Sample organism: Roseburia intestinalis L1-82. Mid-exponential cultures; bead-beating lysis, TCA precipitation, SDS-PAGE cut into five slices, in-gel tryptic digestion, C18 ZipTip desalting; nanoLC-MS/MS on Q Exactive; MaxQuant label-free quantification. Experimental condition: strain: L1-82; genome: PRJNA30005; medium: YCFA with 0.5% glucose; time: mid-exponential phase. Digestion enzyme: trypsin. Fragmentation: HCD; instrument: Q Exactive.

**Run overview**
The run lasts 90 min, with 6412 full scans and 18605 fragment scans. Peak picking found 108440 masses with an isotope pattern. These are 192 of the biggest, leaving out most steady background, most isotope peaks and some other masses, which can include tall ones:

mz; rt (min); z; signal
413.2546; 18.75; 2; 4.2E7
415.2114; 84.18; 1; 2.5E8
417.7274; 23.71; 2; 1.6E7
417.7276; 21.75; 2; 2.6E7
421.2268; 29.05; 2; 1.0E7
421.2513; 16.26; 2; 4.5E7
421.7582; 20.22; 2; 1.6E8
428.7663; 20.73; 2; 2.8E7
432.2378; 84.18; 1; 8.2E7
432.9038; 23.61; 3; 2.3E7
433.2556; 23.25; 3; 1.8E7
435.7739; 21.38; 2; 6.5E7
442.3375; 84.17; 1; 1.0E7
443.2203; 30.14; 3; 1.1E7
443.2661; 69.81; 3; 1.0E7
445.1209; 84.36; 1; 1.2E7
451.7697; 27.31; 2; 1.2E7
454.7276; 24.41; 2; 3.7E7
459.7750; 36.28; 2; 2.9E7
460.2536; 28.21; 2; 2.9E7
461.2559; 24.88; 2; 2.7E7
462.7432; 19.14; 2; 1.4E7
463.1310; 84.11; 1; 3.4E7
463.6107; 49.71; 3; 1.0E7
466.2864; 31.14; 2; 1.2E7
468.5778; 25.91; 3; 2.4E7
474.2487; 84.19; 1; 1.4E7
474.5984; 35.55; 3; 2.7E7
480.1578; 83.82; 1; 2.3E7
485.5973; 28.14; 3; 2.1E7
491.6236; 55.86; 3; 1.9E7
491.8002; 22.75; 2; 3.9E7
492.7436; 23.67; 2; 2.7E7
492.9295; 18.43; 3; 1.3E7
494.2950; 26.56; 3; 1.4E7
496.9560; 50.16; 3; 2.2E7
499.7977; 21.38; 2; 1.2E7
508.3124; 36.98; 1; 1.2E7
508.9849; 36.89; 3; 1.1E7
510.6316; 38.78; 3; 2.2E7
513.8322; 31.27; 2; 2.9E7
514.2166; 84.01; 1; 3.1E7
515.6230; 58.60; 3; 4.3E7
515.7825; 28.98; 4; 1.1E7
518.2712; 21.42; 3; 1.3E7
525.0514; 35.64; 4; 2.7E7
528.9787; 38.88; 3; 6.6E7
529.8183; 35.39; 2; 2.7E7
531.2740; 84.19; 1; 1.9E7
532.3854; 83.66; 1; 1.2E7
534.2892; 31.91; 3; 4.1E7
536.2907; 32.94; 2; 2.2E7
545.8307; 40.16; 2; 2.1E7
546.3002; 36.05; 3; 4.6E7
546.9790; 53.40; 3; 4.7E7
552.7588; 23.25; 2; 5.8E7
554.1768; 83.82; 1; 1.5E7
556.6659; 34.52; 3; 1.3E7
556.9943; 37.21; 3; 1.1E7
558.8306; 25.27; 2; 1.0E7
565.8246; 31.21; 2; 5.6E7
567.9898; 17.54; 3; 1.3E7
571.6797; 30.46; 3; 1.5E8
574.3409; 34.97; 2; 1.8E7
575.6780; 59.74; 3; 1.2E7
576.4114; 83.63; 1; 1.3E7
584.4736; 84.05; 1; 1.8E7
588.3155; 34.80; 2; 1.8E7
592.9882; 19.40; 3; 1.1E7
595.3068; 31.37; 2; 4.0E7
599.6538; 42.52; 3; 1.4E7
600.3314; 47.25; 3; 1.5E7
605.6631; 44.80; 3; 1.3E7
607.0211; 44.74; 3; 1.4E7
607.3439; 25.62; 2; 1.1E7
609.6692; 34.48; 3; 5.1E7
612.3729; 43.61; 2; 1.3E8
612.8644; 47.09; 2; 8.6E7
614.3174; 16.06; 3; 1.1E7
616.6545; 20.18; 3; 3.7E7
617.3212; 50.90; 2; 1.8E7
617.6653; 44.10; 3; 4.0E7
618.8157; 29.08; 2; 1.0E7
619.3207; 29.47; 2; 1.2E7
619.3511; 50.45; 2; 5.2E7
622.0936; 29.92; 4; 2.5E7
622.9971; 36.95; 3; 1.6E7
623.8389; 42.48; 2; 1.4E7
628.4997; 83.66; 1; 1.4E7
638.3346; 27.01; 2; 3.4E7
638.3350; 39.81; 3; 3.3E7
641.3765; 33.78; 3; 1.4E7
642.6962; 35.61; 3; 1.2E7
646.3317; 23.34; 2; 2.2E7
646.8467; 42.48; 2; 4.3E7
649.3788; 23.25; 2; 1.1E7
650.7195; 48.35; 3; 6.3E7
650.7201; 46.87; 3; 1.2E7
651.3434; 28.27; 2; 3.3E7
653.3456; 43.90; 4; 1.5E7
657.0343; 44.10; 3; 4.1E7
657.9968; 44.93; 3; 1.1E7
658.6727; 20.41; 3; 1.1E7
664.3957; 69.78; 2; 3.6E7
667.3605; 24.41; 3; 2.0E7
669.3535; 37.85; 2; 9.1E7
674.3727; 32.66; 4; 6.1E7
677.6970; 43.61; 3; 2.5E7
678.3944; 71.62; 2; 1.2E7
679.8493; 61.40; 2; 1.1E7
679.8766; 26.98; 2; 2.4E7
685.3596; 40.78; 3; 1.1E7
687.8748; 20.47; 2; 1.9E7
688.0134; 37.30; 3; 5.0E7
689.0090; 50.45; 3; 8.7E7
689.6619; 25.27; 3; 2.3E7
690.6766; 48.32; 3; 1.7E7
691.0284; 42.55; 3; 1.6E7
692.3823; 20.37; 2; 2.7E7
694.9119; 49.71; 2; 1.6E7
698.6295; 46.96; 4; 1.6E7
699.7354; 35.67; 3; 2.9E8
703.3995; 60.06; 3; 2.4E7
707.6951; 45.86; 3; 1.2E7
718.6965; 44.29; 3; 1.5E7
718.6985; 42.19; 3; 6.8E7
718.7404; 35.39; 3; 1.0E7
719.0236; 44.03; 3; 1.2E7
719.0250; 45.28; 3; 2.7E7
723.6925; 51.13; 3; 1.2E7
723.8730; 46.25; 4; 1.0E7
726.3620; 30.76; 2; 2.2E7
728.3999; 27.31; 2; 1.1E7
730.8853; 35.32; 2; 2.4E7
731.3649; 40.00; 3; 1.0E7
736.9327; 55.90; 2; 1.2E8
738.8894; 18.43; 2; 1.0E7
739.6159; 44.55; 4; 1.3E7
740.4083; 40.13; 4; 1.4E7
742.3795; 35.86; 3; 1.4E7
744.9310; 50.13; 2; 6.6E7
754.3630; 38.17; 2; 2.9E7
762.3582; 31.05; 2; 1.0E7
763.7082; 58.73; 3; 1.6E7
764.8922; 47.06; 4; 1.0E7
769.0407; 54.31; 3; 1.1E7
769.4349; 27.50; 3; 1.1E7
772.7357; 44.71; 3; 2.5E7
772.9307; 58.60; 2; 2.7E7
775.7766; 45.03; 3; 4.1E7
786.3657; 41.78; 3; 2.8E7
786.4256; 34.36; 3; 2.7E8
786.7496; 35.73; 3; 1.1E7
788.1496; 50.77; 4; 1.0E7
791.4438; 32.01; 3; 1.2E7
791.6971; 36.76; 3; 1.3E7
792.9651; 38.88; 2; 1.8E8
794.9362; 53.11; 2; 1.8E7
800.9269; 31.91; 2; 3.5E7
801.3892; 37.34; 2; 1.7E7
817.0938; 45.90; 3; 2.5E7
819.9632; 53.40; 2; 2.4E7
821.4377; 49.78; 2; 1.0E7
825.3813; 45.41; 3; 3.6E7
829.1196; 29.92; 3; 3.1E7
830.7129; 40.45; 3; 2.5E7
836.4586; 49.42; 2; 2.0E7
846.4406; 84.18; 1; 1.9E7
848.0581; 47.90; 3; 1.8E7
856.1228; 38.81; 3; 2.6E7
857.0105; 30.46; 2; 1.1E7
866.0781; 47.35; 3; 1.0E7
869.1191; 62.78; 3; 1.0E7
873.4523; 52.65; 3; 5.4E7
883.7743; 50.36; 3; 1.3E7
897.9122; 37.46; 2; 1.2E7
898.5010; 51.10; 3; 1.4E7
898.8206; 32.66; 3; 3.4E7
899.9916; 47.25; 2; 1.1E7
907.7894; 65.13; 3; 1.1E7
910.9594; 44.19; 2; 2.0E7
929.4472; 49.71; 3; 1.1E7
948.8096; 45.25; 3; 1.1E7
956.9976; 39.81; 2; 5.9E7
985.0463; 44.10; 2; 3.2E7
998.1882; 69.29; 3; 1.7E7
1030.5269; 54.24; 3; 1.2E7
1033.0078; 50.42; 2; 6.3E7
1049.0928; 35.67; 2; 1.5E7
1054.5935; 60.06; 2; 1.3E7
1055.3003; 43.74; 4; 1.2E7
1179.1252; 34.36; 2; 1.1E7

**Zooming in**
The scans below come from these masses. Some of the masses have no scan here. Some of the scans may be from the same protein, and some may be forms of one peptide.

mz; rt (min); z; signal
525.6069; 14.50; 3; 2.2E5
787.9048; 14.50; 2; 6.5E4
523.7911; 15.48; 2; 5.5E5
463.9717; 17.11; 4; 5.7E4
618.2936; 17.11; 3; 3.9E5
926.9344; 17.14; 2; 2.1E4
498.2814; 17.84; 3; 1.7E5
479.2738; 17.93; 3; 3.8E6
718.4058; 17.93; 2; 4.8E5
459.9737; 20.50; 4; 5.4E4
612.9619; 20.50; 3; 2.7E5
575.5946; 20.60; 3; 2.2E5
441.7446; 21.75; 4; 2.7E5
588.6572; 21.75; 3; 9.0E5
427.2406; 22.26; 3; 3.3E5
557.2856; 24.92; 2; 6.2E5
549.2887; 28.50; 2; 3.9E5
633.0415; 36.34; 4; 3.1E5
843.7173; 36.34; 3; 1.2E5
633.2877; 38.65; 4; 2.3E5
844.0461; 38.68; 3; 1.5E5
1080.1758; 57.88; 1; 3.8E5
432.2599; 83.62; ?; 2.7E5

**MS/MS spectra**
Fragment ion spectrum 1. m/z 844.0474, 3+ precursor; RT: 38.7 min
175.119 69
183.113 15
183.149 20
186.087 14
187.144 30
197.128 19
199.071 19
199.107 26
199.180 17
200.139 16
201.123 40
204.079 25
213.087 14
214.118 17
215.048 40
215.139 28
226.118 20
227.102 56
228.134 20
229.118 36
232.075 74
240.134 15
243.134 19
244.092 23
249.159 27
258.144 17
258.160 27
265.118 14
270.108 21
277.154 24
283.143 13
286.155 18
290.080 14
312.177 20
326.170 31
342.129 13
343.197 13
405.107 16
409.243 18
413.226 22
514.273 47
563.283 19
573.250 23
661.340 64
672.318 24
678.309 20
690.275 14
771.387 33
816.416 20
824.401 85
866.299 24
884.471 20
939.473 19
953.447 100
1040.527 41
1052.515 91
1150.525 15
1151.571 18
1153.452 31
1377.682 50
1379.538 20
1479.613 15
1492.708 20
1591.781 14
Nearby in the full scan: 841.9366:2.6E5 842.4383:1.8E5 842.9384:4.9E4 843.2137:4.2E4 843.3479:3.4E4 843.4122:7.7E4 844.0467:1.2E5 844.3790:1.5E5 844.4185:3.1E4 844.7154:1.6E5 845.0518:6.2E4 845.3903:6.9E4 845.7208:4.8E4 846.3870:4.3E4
Identified fragments: y1 175.12, y2 312.18, y3 413.23, y4 514.27, y5 661.34, y6 824.40, y7 953.45, y8 1052.52, y9 1151.57, y11 1377.68, y12 1492.71, y13 1591.78, b2 232.08, b10 1153.45, b12 1379.54, b12 2+ 690.28, a2 204.08, PE-CO internal 199.11, EV-CO internal 201.12, DP internal 213.09, PE internal 227.10, EV internal 229.12, C(cam)E internal 290.08, PEV internal 326.17, DPE internal 342.13, KVD internal 343.20, C(cam)ED internal 405.11
Interpretation: AC(cam)EDN(deam)GYKVDPEVVEYFTTHR - 0.90
From: Formate acetyltransferase (pflB, C7G8N9)

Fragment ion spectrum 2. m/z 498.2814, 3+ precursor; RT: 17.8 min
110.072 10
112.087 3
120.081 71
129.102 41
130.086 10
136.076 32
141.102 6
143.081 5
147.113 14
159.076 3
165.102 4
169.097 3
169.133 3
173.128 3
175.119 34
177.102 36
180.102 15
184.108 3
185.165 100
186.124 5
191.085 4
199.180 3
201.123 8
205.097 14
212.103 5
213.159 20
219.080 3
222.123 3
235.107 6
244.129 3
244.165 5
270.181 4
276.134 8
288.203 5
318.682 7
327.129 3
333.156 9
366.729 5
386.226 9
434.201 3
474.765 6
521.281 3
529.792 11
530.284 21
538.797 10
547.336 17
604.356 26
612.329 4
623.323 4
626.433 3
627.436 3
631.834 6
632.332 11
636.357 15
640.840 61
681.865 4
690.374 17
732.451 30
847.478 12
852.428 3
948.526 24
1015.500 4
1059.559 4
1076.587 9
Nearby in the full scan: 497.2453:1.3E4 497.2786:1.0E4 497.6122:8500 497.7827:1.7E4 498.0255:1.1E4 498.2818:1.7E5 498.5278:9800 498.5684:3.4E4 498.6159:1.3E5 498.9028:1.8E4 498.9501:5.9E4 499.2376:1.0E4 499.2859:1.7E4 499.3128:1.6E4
Identified fragments: y1 175.12, y4 604.36, y5 732.45, y5 2+ 366.73, y6 847.48, y7 948.53, y7 2+ 474.77, y8 1076.59, y8 2+ 538.80, y9 2+ 612.33, y10 2+ 640.84, y11 2+ 690.37, b2 213.16, b3 270.18, y8-NH3 1059.56, y8-H2O 2+ 529.79, y8-NH3 2+ 530.28, y10-H2O 2+ 631.83, y10-NH3 2+ 632.33, y11-NH3 2+ 681.87, a2 185.17, GF-CO internal 177.10, GF internal 205.10, DK internal 244.13, FQ internal 276.13, GFQ internal 333.16, GFQT internal 434.20, Imm-R-NH3 112.09, Imm-F 120.08
Interpretation: IVGFQTDKPFK(cam)R - 0.35; alternatively IVGFQTDK(cam)PFKR - 0.35
From: Formate acetyltransferase (pflB, C7G8N9), if the peptide is right

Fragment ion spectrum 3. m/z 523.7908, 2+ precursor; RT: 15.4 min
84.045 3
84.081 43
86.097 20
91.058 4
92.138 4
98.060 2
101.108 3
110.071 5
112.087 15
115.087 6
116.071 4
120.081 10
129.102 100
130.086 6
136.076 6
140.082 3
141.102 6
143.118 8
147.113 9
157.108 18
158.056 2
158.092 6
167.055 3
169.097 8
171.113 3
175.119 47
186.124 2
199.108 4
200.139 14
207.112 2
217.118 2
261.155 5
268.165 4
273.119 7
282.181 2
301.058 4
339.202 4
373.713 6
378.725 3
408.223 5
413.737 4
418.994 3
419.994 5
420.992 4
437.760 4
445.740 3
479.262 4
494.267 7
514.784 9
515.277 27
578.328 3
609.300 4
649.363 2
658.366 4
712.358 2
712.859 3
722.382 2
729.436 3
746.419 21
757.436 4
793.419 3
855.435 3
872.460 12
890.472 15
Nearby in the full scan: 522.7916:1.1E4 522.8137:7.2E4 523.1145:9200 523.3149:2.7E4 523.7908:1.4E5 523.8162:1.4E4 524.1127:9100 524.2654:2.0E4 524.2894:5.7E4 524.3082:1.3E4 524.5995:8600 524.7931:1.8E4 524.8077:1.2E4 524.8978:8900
Identified fragments: y1 175.12, y5 609.30, y6 722.38, y7 793.42, y8 890.47, y8 2+ 445.74, b6 658.37, b7 757.44, b8 872.46, y1-H2O 157.11, y1-NH3 158.09, y2-NH3 273.12, b8-NH3 855.44, a7 729.44, parent-H2O 2+ 514.78, parent-NH3 2+ 515.28, PAL internal 282.18, Imm-L/I 86.10, Imm-R-NH3 112.09, Imm-Y 136.08
Interpretation: RPALYGVDR - 0.99
From: Formate acetyltransferase (pflB, C7G8N9)

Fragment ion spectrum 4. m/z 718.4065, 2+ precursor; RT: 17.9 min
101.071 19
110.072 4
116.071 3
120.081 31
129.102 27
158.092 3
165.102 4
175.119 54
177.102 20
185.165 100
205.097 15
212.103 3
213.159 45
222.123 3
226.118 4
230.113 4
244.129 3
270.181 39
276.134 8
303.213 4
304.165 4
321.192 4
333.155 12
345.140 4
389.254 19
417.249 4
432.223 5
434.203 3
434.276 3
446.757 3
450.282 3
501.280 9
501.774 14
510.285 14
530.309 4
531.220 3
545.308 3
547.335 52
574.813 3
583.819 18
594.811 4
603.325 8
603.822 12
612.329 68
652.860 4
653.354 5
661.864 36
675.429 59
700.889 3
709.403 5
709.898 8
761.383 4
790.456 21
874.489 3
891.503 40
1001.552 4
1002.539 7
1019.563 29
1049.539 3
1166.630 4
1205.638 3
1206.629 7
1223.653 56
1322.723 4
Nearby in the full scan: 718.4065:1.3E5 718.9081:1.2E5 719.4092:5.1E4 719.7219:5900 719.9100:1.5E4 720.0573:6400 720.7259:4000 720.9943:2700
Identified fragments: y1 175.12, y2 303.21, y3 450.28, y4 547.34, y5 675.43, y6 790.46, y7 891.50, y8 1019.56, y8 2+ 510.29, y9 1166.63, y9 2+ 583.82, y10 1223.65, y10 2+ 612.33, y11 1322.72, y11 2+ 661.86, b2 213.16, b3 270.18, b4 417.25, b5 545.31, b7 761.38, y1-NH3 158.09, y4-NH3 530.31, y8-H2O 1001.55, y8-NH3 1002.54, y8-H2O 2+ 501.28, y8-NH3 2+ 501.77, y9-H2O 2+ 574.81, y10-H2O 1205.64, y10-NH3 1206.63, y10-H2O 2+ 603.33, y10-NH3 2+ 603.82, y11-H2O 2+ 652.86, y11-NH3 2+ 653.35, a2 185.17, a4 389.25, parent-H2O 2+ 709.40, parent-NH3 2+ 709.90, GF-CO internal 177.10, GF internal 205.10, QT-H2O internal 212.10, QT internal 230.11, DK internal 244.13, FQ internal 276.13, VGF internal 304.17, GFQ internal 333.16, QTD internal 345.14, VGFQ internal 432.22, GFQT internal 434.20, Imm-Q 101.07, Imm-F 120.08
Interpretation: IVGFQTDKPFKR - 0.99
From: Formate acetyltransferase (pflB, C7G8N9)

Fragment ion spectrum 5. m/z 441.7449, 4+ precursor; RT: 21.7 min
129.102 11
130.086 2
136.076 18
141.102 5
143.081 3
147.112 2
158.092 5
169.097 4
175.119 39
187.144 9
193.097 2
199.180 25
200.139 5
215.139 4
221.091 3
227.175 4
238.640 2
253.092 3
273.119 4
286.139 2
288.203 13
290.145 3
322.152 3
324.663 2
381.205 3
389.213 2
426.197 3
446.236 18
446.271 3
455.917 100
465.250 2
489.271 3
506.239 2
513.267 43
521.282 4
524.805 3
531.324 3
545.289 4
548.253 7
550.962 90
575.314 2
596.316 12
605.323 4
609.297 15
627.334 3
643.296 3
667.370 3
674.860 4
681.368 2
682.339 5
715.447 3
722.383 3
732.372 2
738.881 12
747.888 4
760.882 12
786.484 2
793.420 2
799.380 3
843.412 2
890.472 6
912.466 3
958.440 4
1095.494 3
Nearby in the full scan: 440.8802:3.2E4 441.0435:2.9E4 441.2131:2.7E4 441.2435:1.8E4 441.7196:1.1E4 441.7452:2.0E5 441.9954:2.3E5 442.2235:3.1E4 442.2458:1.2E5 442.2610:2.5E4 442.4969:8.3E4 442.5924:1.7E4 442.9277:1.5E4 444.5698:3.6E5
Compared with scan 3, this peptide measures about 717.38 Da heavier. Shared peaks include that scan's y1, y5, y6, y7 and y8.
Identified fragments: y1 175.12, y2 290.15, y3 389.21, y4 446.24, y5 609.30, y6 722.38, y7 793.42, y8 890.47, y11 3+ 455.92, y13 3+ 513.27, y14 3+ 550.96, b2 227.18, y1-NH3 158.09, y2-NH3 273.12, y11-NH3 2+ 674.86, y12-NH3 2+ 732.37, y13-NH3 2+ 760.88, a2 199.18, PA-CO internal 141.10, PA internal 169.10, YG-CO internal 193.10, YG internal 221.09, IGD internal 286.14, Imm-Y 136.08
Interpretation: IIGDYRRPALYGVDR - 0.99
From: Formate acetyltransferase (pflB, C7G8N9)
Looks chimeric with: AANLDAIHDTVHEMAR (4+), giving b2 143.08, y4 506.24, y5 643.30, y7 843.41, y8 958.44, y9 1095.49

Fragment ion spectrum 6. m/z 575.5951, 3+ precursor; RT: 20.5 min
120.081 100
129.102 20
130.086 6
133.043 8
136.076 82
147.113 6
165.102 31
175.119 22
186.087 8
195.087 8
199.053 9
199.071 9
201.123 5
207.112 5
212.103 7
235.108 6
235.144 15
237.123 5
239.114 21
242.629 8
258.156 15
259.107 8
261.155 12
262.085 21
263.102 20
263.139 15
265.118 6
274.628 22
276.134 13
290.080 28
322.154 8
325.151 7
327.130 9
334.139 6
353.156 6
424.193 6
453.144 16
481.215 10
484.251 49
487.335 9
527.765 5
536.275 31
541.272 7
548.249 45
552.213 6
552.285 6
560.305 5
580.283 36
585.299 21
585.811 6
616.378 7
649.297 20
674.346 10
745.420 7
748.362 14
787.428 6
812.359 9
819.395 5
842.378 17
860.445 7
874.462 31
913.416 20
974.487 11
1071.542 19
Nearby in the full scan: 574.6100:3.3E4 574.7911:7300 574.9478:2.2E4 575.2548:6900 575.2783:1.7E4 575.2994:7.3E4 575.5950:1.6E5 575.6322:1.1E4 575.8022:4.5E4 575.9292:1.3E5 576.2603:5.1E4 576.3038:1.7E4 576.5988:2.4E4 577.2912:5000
Identified fragments: y1 175.12, y2 322.15, y4 548.25, y4 2+ 274.63, y5 649.30, y5 2+ 325.15, y6 812.36, b2 239.11, b3 353.16, b4 424.19, b5 481.22, b6 580.28, b8 842.38, b9 913.42, y2-CH4SO 258.16, y4-CH4SO 484.25, y4-CH4SO 2+ 242.63, y5-CH4SO 585.30, y6-CH4SO 748.36, y7-CH4SO 819.40, a6 552.29, NA internal 186.09, AY-CO internal 207.11, AY internal 235.11, YT-CO internal 237.12, FD internal 263.10, YT internal 265.12, FDA internal 334.14, Imm-F 120.08, Imm-Y 136.08
Interpretation: THNAGVFDAYTPEM(ox)R - 0.99
From: Formate acetyltransferase (pflB, C7G8N9)
Looks chimeric with: C(cam)EYVVPNDEELAKR (3+), giving b2 290.08, b3 453.14, y4 487.34, b4 552.21, y5 616.38, y6 745.42, y7 860.45, y8 974.49, y9 1071.54

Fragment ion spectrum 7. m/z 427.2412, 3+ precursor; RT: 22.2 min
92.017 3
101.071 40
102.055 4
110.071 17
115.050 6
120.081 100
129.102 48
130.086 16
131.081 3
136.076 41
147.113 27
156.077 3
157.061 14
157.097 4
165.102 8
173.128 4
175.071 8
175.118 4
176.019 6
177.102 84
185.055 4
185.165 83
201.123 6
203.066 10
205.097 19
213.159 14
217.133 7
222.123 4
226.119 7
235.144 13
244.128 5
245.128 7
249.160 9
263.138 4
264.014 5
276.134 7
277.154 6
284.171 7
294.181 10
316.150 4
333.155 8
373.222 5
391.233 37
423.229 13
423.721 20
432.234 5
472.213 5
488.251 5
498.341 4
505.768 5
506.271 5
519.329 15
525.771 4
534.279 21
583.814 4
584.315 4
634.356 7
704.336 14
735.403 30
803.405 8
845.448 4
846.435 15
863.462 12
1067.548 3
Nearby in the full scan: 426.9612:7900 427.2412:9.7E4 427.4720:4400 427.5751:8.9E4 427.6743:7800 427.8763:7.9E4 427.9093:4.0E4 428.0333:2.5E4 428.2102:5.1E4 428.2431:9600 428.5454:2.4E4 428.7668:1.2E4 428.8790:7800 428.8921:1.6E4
Relative to scan 4, this peptide measures about 156.10 Da lighter. Shared peaks include scan 4's b2. Shifted by that mass: that scan's y2 to 147.11 (y1 here), y3 to 294.18 (y2 here), y4 to 391.23 (y3 here), y5 to 519.33 (y4 here), y6 to 634.36 (y5 here).
Identified fragments: y1 147.11, y2 294.18, y3 391.23, y4 519.33, y5 634.36, y6 735.40, y7 863.46, y7 2+ 432.23, y8 2+ 505.77, y9 1067.55, y9 2+ 534.28, y10 2+ 583.81, b2 213.16, y1-H2O 129.10, y1-NH3 130.09, y2-NH3 277.15, y3-H2O 373.22, y7-H2O 845.45, y7-NH3 846.44, y7-H2O 2+ 423.23, y7-NH3 2+ 423.72, y9-NH3 2+ 525.77, a2 185.17, VG internal 157.10, GF-CO internal 177.10, GF internal 205.10, PF-CO internal 217.13, DK internal 244.13, PF internal 245.13, FQ internal 276.13, GFQ internal 333.16, DKPF internal 488.25, Imm-Q 101.07, Imm-F 120.08, y8 2+ iso1 506.27, y10 2+ iso1 584.32
Interpretation: IVGFQTDKPFK - 0.99
From: Formate acetyltransferase (pflB, C7G8N9)

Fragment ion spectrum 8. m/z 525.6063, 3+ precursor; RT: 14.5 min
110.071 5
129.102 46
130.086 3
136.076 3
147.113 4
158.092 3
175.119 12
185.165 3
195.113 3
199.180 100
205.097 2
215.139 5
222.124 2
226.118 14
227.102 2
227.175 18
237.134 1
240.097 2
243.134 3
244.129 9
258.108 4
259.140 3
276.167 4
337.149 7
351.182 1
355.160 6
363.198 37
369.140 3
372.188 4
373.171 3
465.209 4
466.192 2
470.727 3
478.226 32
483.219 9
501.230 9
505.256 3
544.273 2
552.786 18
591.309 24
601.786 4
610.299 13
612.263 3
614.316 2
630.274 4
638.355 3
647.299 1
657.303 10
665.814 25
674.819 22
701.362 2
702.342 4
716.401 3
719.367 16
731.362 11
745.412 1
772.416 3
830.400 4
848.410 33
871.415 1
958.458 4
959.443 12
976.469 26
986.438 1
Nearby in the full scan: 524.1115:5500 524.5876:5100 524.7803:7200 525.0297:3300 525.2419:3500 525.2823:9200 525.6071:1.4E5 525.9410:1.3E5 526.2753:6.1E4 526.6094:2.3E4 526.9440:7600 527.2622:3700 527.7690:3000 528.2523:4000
Identified fragments: y1 175.12, y2 276.17, y3 363.20, y4 478.23, y5 591.31, y6 719.37, y7 848.41, y8 976.47, y9 2+ 552.79, y10 2+ 610.30, y11 2+ 674.82, y12 2+ 731.36, b2 227.18, y1-NH3 158.09, y2-NH3 259.14, y6-H2O 701.36, y6-NH3 702.34, y6-H2O 2+ 351.18, y7-H2O 830.40, y8-H2O 958.46, y8-NH3 959.44, y9-NH3 2+ 544.27, y10-NH3 2+ 601.79, y11-H2O 2+ 665.81, a2 199.18, IE-CO internal 215.14, QE-H2O internal 240.10, IE internal 243.13, DK internal 244.13, QE internal 258.11, EDK-H2O internal 355.16, DKQ internal 372.19, EDK internal 373.17, EDKQ internal 501.23
Interpretation: LIEDKQEQLDSTR - 0.99
From: Formate acetyltransferase (pflB, C7G8N9)

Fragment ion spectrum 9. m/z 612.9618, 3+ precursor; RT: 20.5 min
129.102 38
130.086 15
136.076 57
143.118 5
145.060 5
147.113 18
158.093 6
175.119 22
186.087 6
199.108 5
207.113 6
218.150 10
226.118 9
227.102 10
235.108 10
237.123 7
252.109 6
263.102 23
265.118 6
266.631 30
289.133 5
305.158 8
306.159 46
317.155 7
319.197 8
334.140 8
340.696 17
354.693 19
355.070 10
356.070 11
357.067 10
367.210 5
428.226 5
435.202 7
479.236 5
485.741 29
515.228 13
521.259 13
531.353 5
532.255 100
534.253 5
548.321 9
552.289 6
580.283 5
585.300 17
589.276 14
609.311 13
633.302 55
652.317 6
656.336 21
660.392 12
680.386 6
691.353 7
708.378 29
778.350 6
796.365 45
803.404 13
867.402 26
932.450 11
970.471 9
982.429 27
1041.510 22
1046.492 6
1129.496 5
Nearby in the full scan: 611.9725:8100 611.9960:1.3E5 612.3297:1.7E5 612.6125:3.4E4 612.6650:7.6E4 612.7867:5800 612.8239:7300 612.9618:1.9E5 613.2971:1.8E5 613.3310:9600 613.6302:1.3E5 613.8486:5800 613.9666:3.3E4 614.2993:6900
Identified fragments: y1 175.12, y2 306.16, y3 435.20, y4 532.26, y4 2+ 266.63, y5 633.30, y5 2+ 317.16, y6 796.37, y7 867.40, y8 982.43, y9 1129.50, b3 367.21, b5 552.29, b6 609.31, b6 2+ 305.16, b7 708.38, b7 2+ 354.69, b8 2+ 428.23, b9 970.47, b9 2+ 485.74, b10 1041.51, b10 2+ 521.26, y1-NH3 158.09, y2-NH3 289.13, y4-NH3 515.23, y6-H2O 778.35, b7-NH3 691.35, a7 680.39, NA internal 186.09, TP internal 199.11, AY-CO internal 207.11, PE internal 227.10, AY internal 235.11, YT-CO internal 237.12, HN internal 252.11, FD internal 263.10, YT internal 265.12, FDA internal 334.14, Imm-Y 136.08
Interpretation: KTHNAGVFDAYTPEMR - 0.99
From: Formate acetyltransferase (pflB, C7G8N9)

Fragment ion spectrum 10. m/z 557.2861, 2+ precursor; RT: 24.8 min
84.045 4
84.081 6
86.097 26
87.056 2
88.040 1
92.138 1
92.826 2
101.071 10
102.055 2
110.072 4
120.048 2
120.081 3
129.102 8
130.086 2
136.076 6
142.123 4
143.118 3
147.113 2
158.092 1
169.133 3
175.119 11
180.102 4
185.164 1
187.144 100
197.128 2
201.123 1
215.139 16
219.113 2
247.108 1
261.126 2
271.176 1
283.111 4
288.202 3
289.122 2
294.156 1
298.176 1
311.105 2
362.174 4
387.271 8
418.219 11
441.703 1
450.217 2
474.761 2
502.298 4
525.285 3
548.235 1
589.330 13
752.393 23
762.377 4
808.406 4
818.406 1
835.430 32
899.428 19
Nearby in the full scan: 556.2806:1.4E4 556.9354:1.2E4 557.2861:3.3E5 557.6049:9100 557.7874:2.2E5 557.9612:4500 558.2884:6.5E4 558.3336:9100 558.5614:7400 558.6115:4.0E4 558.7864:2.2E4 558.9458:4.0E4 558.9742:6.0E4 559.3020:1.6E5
Identified fragments: y1 175.12, y2 288.20, y3 387.27, y4 502.30, y5 589.33, y6 752.39, y7 899.43, y7 2+ 450.22, b2 215.14, b3 362.17, y1-NH3 158.09, y2-NH3 271.18, y7-CH4SO 835.43, y7-CH4SO 2+ 418.22, y7-NH3 2+ 441.70, b2-H2O 197.13, b3-CH4SO 298.18, a2 187.14, parent-CH4SO 2+ 525.29, IM(ox) internal 261.13, M(ox)Y-CO internal 283.11, M(ox)Y internal 311.11, Imm-L/I 86.10, Imm-D 88.04, Imm-Y 136.08
Interpretation: TIM(ox)YSDVIR - 0.99
From: Formate acetyltransferase (pflB, C7G8N9)

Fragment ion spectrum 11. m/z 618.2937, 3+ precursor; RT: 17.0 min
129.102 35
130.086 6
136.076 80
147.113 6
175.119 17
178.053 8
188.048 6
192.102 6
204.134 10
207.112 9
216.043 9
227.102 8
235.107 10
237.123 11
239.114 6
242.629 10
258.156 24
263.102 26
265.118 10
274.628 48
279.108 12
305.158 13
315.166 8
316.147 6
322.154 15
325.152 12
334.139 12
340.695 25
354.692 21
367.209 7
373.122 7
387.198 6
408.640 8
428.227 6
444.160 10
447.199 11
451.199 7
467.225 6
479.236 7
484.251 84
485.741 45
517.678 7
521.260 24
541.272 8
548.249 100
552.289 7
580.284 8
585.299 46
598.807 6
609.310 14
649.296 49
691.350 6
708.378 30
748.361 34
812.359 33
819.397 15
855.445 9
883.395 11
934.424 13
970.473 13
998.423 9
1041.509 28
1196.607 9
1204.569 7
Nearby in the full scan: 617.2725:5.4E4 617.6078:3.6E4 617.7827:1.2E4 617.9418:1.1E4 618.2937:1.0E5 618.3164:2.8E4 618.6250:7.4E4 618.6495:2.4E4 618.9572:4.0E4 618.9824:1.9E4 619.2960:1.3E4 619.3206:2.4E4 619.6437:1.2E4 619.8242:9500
Compared with scan 9, the neutral mass is about 16.00 Da heavier. Recurring here: scan 9's b7, b7 2+, b8 2+, b9, b9 2+, b10, b10 2+ and y1. Shifted by that mass, divided by the ion's charge: scan 9's y2 to 322.15, y3 to 451.20, y4 to 548.25, y4 2+ to 274.63, y5 to 649.30.
Identified fragments: y1 175.12, y2 322.15, y3 451.20, y4 548.25, y4 2+ 274.63, y5 649.30, y5 2+ 325.15, y6 812.36, y7 883.40, y8 998.42, b3 367.21, b5 552.29, b6 609.31, b6 2+ 305.16, b7 708.38, b7 2+ 354.69, b8 855.45, b8 2+ 428.23, b9 970.47, b9 2+ 485.74, b10 1041.51, b10 2+ 521.26, b11 1204.57, y2-CH4SO 258.16, y3-CH4SO 387.20, y4-CH4SO 484.25, y4-CH4SO 2+ 242.63, y5-CH4SO 585.30, y5-H2O 2+ 316.15, y6-CH4SO 748.36, y7-CH4SO 819.40, y8-CH4SO 934.42, b7-NH3 691.35, AY-CO internal 207.11, PE internal 227.10, AY internal 235.11, YT-CO internal 237.12, TH internal 239.11, FD internal 263.10, YT internal 265.12, FDA internal 334.14, Imm-Y 136.08
Interpretation: KTHNAGVFDAYTPEM(ox)R - 0.99
From: Formate acetyltransferase (pflB, C7G8N9)

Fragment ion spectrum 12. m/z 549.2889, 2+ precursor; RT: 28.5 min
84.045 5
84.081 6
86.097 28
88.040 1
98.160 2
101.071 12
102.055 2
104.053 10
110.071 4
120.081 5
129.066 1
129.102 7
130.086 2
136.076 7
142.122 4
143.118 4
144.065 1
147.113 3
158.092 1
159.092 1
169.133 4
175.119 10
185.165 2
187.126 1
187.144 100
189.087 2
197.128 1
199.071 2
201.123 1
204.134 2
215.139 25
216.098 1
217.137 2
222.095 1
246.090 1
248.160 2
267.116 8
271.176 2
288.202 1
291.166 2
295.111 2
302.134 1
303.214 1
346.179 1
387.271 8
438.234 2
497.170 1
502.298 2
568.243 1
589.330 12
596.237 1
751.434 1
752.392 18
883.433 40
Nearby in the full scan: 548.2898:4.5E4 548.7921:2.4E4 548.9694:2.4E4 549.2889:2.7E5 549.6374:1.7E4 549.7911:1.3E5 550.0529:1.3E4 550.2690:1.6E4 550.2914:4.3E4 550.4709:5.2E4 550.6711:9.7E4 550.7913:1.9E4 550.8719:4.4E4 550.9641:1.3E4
Compared with scan 10, the neutral mass is about 15.99 Da lighter. Shared peaks include scan 10's b2, y1, y2, y3, y4, y5 and y6. Moved by the same mass: scan 10's b3 to 346.18, y7 to 883.43.
Identified fragments: y1 175.12, y2 288.20, y3 387.27, y4 502.30, y5 589.33, y6 752.39, y7 883.43, b2 215.14, b3 346.18, y1-NH3 158.09, y2-NH3 271.18, b2-H2O 197.13, a2 187.14, MY-CO internal 267.12, MY internal 295.11, SDV internal 302.13, MYSD internal 497.17, Imm-L/I 86.10, Imm-D 88.04, Imm-M 104.05, Imm-Y 136.08
Interpretation: TIMYSDVIR - 0.99
From: Formate acetyltransferase (pflB, C7G8N9)

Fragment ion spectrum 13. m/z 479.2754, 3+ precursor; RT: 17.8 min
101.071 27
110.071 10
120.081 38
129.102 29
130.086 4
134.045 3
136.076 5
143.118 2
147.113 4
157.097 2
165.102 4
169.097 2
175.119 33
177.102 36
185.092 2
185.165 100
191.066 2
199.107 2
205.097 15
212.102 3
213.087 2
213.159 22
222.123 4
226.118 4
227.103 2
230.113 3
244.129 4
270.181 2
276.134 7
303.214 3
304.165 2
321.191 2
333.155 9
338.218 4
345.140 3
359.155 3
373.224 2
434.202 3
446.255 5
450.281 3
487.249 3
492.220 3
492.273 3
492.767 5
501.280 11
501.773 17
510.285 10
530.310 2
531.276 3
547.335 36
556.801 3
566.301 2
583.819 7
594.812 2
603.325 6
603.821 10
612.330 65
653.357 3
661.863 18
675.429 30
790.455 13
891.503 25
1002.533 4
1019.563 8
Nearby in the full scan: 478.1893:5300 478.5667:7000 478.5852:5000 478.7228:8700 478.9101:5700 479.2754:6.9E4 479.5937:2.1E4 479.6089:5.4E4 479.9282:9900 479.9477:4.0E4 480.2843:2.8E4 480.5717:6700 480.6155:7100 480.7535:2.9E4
The same neutral mass as scan 4, at another charge and at about the same time. The peaks in common include that scan's y5, y6, y7, y8, y8 2+, y9 2+, y10 2+ and y11 2+.
Identified fragments: y1 175.12, y2 303.21, y3 450.28, y4 547.34, y5 675.43, y5 2+ 338.22, y6 790.46, y7 891.50, y7 2+ 446.26, y8 1019.56, y8 2+ 510.29, y9 2+ 583.82, y10 2+ 612.33, y11 2+ 661.86, b2 213.16, b3 270.18, y4-NH3 530.31, y8-NH3 1002.53, y8-H2O 2+ 501.28, y8-NH3 2+ 501.77, y10-H2O 2+ 603.33, y10-NH3 2+ 603.82, y11-NH3 2+ 653.36, a2 185.17, VG-CO internal 129.10, VG internal 157.10, GF-CO internal 177.10, GF internal 205.10, QT-H2O internal 212.10, QT internal 230.11, DK internal 244.13, FQ internal 276.13, VGF internal 304.17, GFQ internal 333.16, QTD internal 345.14, KPF internal 373.22, GFQT internal 434.20, Imm-Q 101.07, Imm-F 120.08
Interpretation: IVGFQTDKPFKR - 0.99
From: Formate acetyltransferase (pflB, C7G8N9)

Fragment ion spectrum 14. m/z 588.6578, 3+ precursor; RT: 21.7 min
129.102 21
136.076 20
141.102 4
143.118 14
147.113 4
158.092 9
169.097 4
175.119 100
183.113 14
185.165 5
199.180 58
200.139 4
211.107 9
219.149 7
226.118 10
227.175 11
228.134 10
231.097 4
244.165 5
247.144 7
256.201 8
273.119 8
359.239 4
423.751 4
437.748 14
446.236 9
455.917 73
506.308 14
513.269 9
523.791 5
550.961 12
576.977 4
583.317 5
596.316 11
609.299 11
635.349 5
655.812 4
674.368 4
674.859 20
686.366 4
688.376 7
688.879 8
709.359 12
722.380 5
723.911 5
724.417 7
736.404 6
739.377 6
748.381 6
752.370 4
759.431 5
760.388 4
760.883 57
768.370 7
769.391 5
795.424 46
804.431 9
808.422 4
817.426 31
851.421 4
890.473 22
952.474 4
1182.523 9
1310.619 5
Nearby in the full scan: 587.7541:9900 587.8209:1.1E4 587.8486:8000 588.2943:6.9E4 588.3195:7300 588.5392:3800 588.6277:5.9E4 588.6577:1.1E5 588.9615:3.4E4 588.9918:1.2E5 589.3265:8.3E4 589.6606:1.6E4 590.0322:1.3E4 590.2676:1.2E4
The same neutral mass as scan 5, in a different charge state and at about the same time. Recurring here: scan 5's b2, y1, y4, y5, y6, y8, y13 3+ and y14 3+.
Identified fragments: y1 175.12, y4 446.24, y5 609.30, y6 722.38, y8 890.47, y9 2+ 523.79, y13 2+ 769.39, y13 3+ 513.27, y14 3+ 550.96, b2 227.18, b7 2+ 437.75, b12 2+ 688.38, b14 2+ 795.42, y1-NH3 158.09, y2-NH3 273.12, y11-H2O 2+ 674.37, y11-NH3 2+ 674.86, y13-H2O 2+ 760.39, y13-NH3 2+ 760.88, y14-NH3 2+ 817.43, a2 199.18, a3 256.20, PA-CO internal 141.10, PA internal 169.10, Imm-Y 136.08, b12 2+ iso1 688.88
Interpretation: IIGDYRRPALYGVDR - 0.99
From: Formate acetyltransferase (pflB, C7G8N9)
Looks chimeric with: LNPQKDDTDTEFALR (3+), giving b2 228.13, y3 359.24, y4 506.31, y5 635.35, y7 851.42, y8 952.47, y10 1182.52, y11 1310.62

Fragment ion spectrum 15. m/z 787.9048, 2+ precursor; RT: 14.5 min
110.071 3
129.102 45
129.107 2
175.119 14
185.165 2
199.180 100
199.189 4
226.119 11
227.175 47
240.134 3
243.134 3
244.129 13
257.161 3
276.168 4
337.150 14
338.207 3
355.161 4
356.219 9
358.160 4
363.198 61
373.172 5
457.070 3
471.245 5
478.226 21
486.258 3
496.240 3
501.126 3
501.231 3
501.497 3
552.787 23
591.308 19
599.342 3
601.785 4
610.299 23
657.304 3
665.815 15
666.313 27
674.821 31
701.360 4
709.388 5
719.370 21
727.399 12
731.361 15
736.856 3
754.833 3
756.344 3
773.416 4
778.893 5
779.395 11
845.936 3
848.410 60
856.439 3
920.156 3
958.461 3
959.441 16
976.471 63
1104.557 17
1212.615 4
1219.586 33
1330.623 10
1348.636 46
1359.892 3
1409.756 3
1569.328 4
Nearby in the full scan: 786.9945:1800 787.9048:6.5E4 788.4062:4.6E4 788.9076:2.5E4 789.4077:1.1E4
The same neutral mass as scan 8, in a different charge state and at about the same time. The peaks in common include that scan's y5, y6, y7, y8, y9 2+, y10 2+, y11 2+ and y12 2+.
Identified fragments: y1 175.12, y2 276.17, y3 363.20, y4 478.23, y5 591.31, y6 719.37, y7 848.41, y8 976.47, y9 1104.56, y9 2+ 552.79, y10 1219.59, y10 2+ 610.30, y11 1348.64, y11 2+ 674.82, y12 2+ 731.36, b2 227.18, b3 356.22, b4 471.25, b5 599.34, b6 727.40, b7 856.44, b10 1212.62, y6-H2O 701.36, y8-H2O 958.46, y8-NH3 959.44, y10-NH3 2+ 601.79, y11-H2O 1330.62, y11-H2O 2+ 665.82, y11-NH3 2+ 666.31, b3-H2O 338.21, b6-H2O 709.39, a2 199.18, parent-H2O 2+ 778.89, parent-NH3 2+ 779.40, IE internal 243.13, DK internal 244.13, KQ internal 257.16, EDK-H2O internal 355.16, IED internal 358.16, EDK internal 373.17, IEDK internal 486.26, EDKQ internal 501.23
Interpretation: LIEDKQEQLDSTR - 0.99
From: Formate acetyltransferase (pflB, C7G8N9)

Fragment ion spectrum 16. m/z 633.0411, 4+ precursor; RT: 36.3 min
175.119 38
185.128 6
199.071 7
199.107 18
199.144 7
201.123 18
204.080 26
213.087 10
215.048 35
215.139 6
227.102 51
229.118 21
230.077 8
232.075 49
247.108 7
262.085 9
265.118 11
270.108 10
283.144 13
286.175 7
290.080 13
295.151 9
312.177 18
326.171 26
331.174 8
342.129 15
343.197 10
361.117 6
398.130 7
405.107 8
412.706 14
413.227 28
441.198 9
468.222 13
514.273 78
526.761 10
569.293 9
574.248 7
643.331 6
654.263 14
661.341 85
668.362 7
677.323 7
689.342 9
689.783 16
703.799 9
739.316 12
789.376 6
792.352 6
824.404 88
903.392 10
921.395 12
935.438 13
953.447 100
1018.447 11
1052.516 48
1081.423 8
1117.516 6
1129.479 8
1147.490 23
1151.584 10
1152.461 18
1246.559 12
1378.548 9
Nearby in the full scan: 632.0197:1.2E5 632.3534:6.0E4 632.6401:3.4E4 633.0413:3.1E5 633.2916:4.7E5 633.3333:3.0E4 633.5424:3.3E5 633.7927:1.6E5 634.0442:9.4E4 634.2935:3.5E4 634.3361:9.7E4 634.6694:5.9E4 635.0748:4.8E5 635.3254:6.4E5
Compared with scan 1, this peptide measures about 0.99 Da lighter. Shared peaks include that scan's y2, y3, y4, y5, y6, y7, y8 and y9. Moved by the same mass, divided by the ion's charge: scan 1's b10 to 1152.46, b12 to 1378.55, b12 2+ to 689.78.
Identified fragments: y1 175.12, y2 312.18, y3 413.23, y4 514.27, y5 661.34, y5 2+ 331.17, y6 824.40, y6 2+ 412.71, y7 953.45, y8 1052.52, y8 2+ 526.76, y9 1151.58, y11 2+ 689.34, b2 232.08, b3 361.12, b10 1152.46, b12 1378.55, b12 2+ 689.78, b13 2+ 739.32, y2-NH3 295.15, y5-H2O 643.33, y7-H2O 935.44, y7-H2O 2+ 468.22, a2 204.08, PE-CO internal 199.11, VV internal 199.14, EV-CO internal 201.12, DP internal 213.09, PE internal 227.10, EV internal 229.12, DN internal 230.08, C(cam)E-CO internal 262.09, C(cam)E internal 290.08, PEV internal 326.17, DPE internal 342.13, KVD internal 343.20, C(cam)ED internal 405.11, VDPE internal 441.20
Interpretation: AC(cam)EDNGYKVDPEVVEYFTTHR - 0.99
From: Formate acetyltransferase (pflB, C7G8N9)

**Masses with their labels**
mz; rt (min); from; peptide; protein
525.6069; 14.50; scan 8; LIEDKQEQLDSTR; pflB
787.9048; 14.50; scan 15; LIEDKQEQLDSTR; pflB
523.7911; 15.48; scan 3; RPALYGVDR; pflB
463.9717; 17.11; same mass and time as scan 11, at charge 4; KTHNAGVFDAYTPEM(ox)R; pflB
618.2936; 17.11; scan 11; KTHNAGVFDAYTPEM(ox)R; pflB
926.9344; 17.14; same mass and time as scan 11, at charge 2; KTHNAGVFDAYTPEM(ox)R; pflB
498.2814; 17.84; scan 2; IVGFQTDKPFK(cam)R (only a guess); pflB, if the peptide is right
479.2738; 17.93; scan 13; IVGFQTDKPFKR; pflB
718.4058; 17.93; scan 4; IVGFQTDKPFKR; pflB
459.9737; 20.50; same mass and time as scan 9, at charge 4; KTHNAGVFDAYTPEMR; pflB
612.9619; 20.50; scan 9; KTHNAGVFDAYTPEMR; pflB
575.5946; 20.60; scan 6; THNAGVFDAYTPEM(ox)R; pflB
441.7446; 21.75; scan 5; IIGDYRRPALYGVDR; pflB
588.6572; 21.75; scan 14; IIGDYRRPALYGVDR; pflB
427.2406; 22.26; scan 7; IVGFQTDKPFK; pflB
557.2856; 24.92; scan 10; TIM(ox)YSDVIR; pflB
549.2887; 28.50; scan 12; TIMYSDVIR; pflB
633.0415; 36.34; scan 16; AC(cam)EDNGYKVDPEVVEYFTTHR; pflB
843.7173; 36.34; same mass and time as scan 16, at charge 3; AC(cam)EDNGYKVDPEVVEYFTTHR; pflB
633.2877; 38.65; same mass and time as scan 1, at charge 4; AC(cam)EDN(deam)GYKVDPEVVEYFTTHR; pflB
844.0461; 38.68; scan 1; AC(cam)EDN(deam)GYKVDPEVVEYFTTHR; pflB
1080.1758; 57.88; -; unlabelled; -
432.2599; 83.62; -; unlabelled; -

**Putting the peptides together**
- Scans 1, 3, 4, 5, 6, 7, 8, 9, 10, 11, 12, 13, 14, 15 and 16: 9 peptides of Formate acetyltransferase (pflB, C7G8N9). These scans cover residues 111-122, 136-172 and 192-228 of its 763 residues. Scan 2 may belong here too.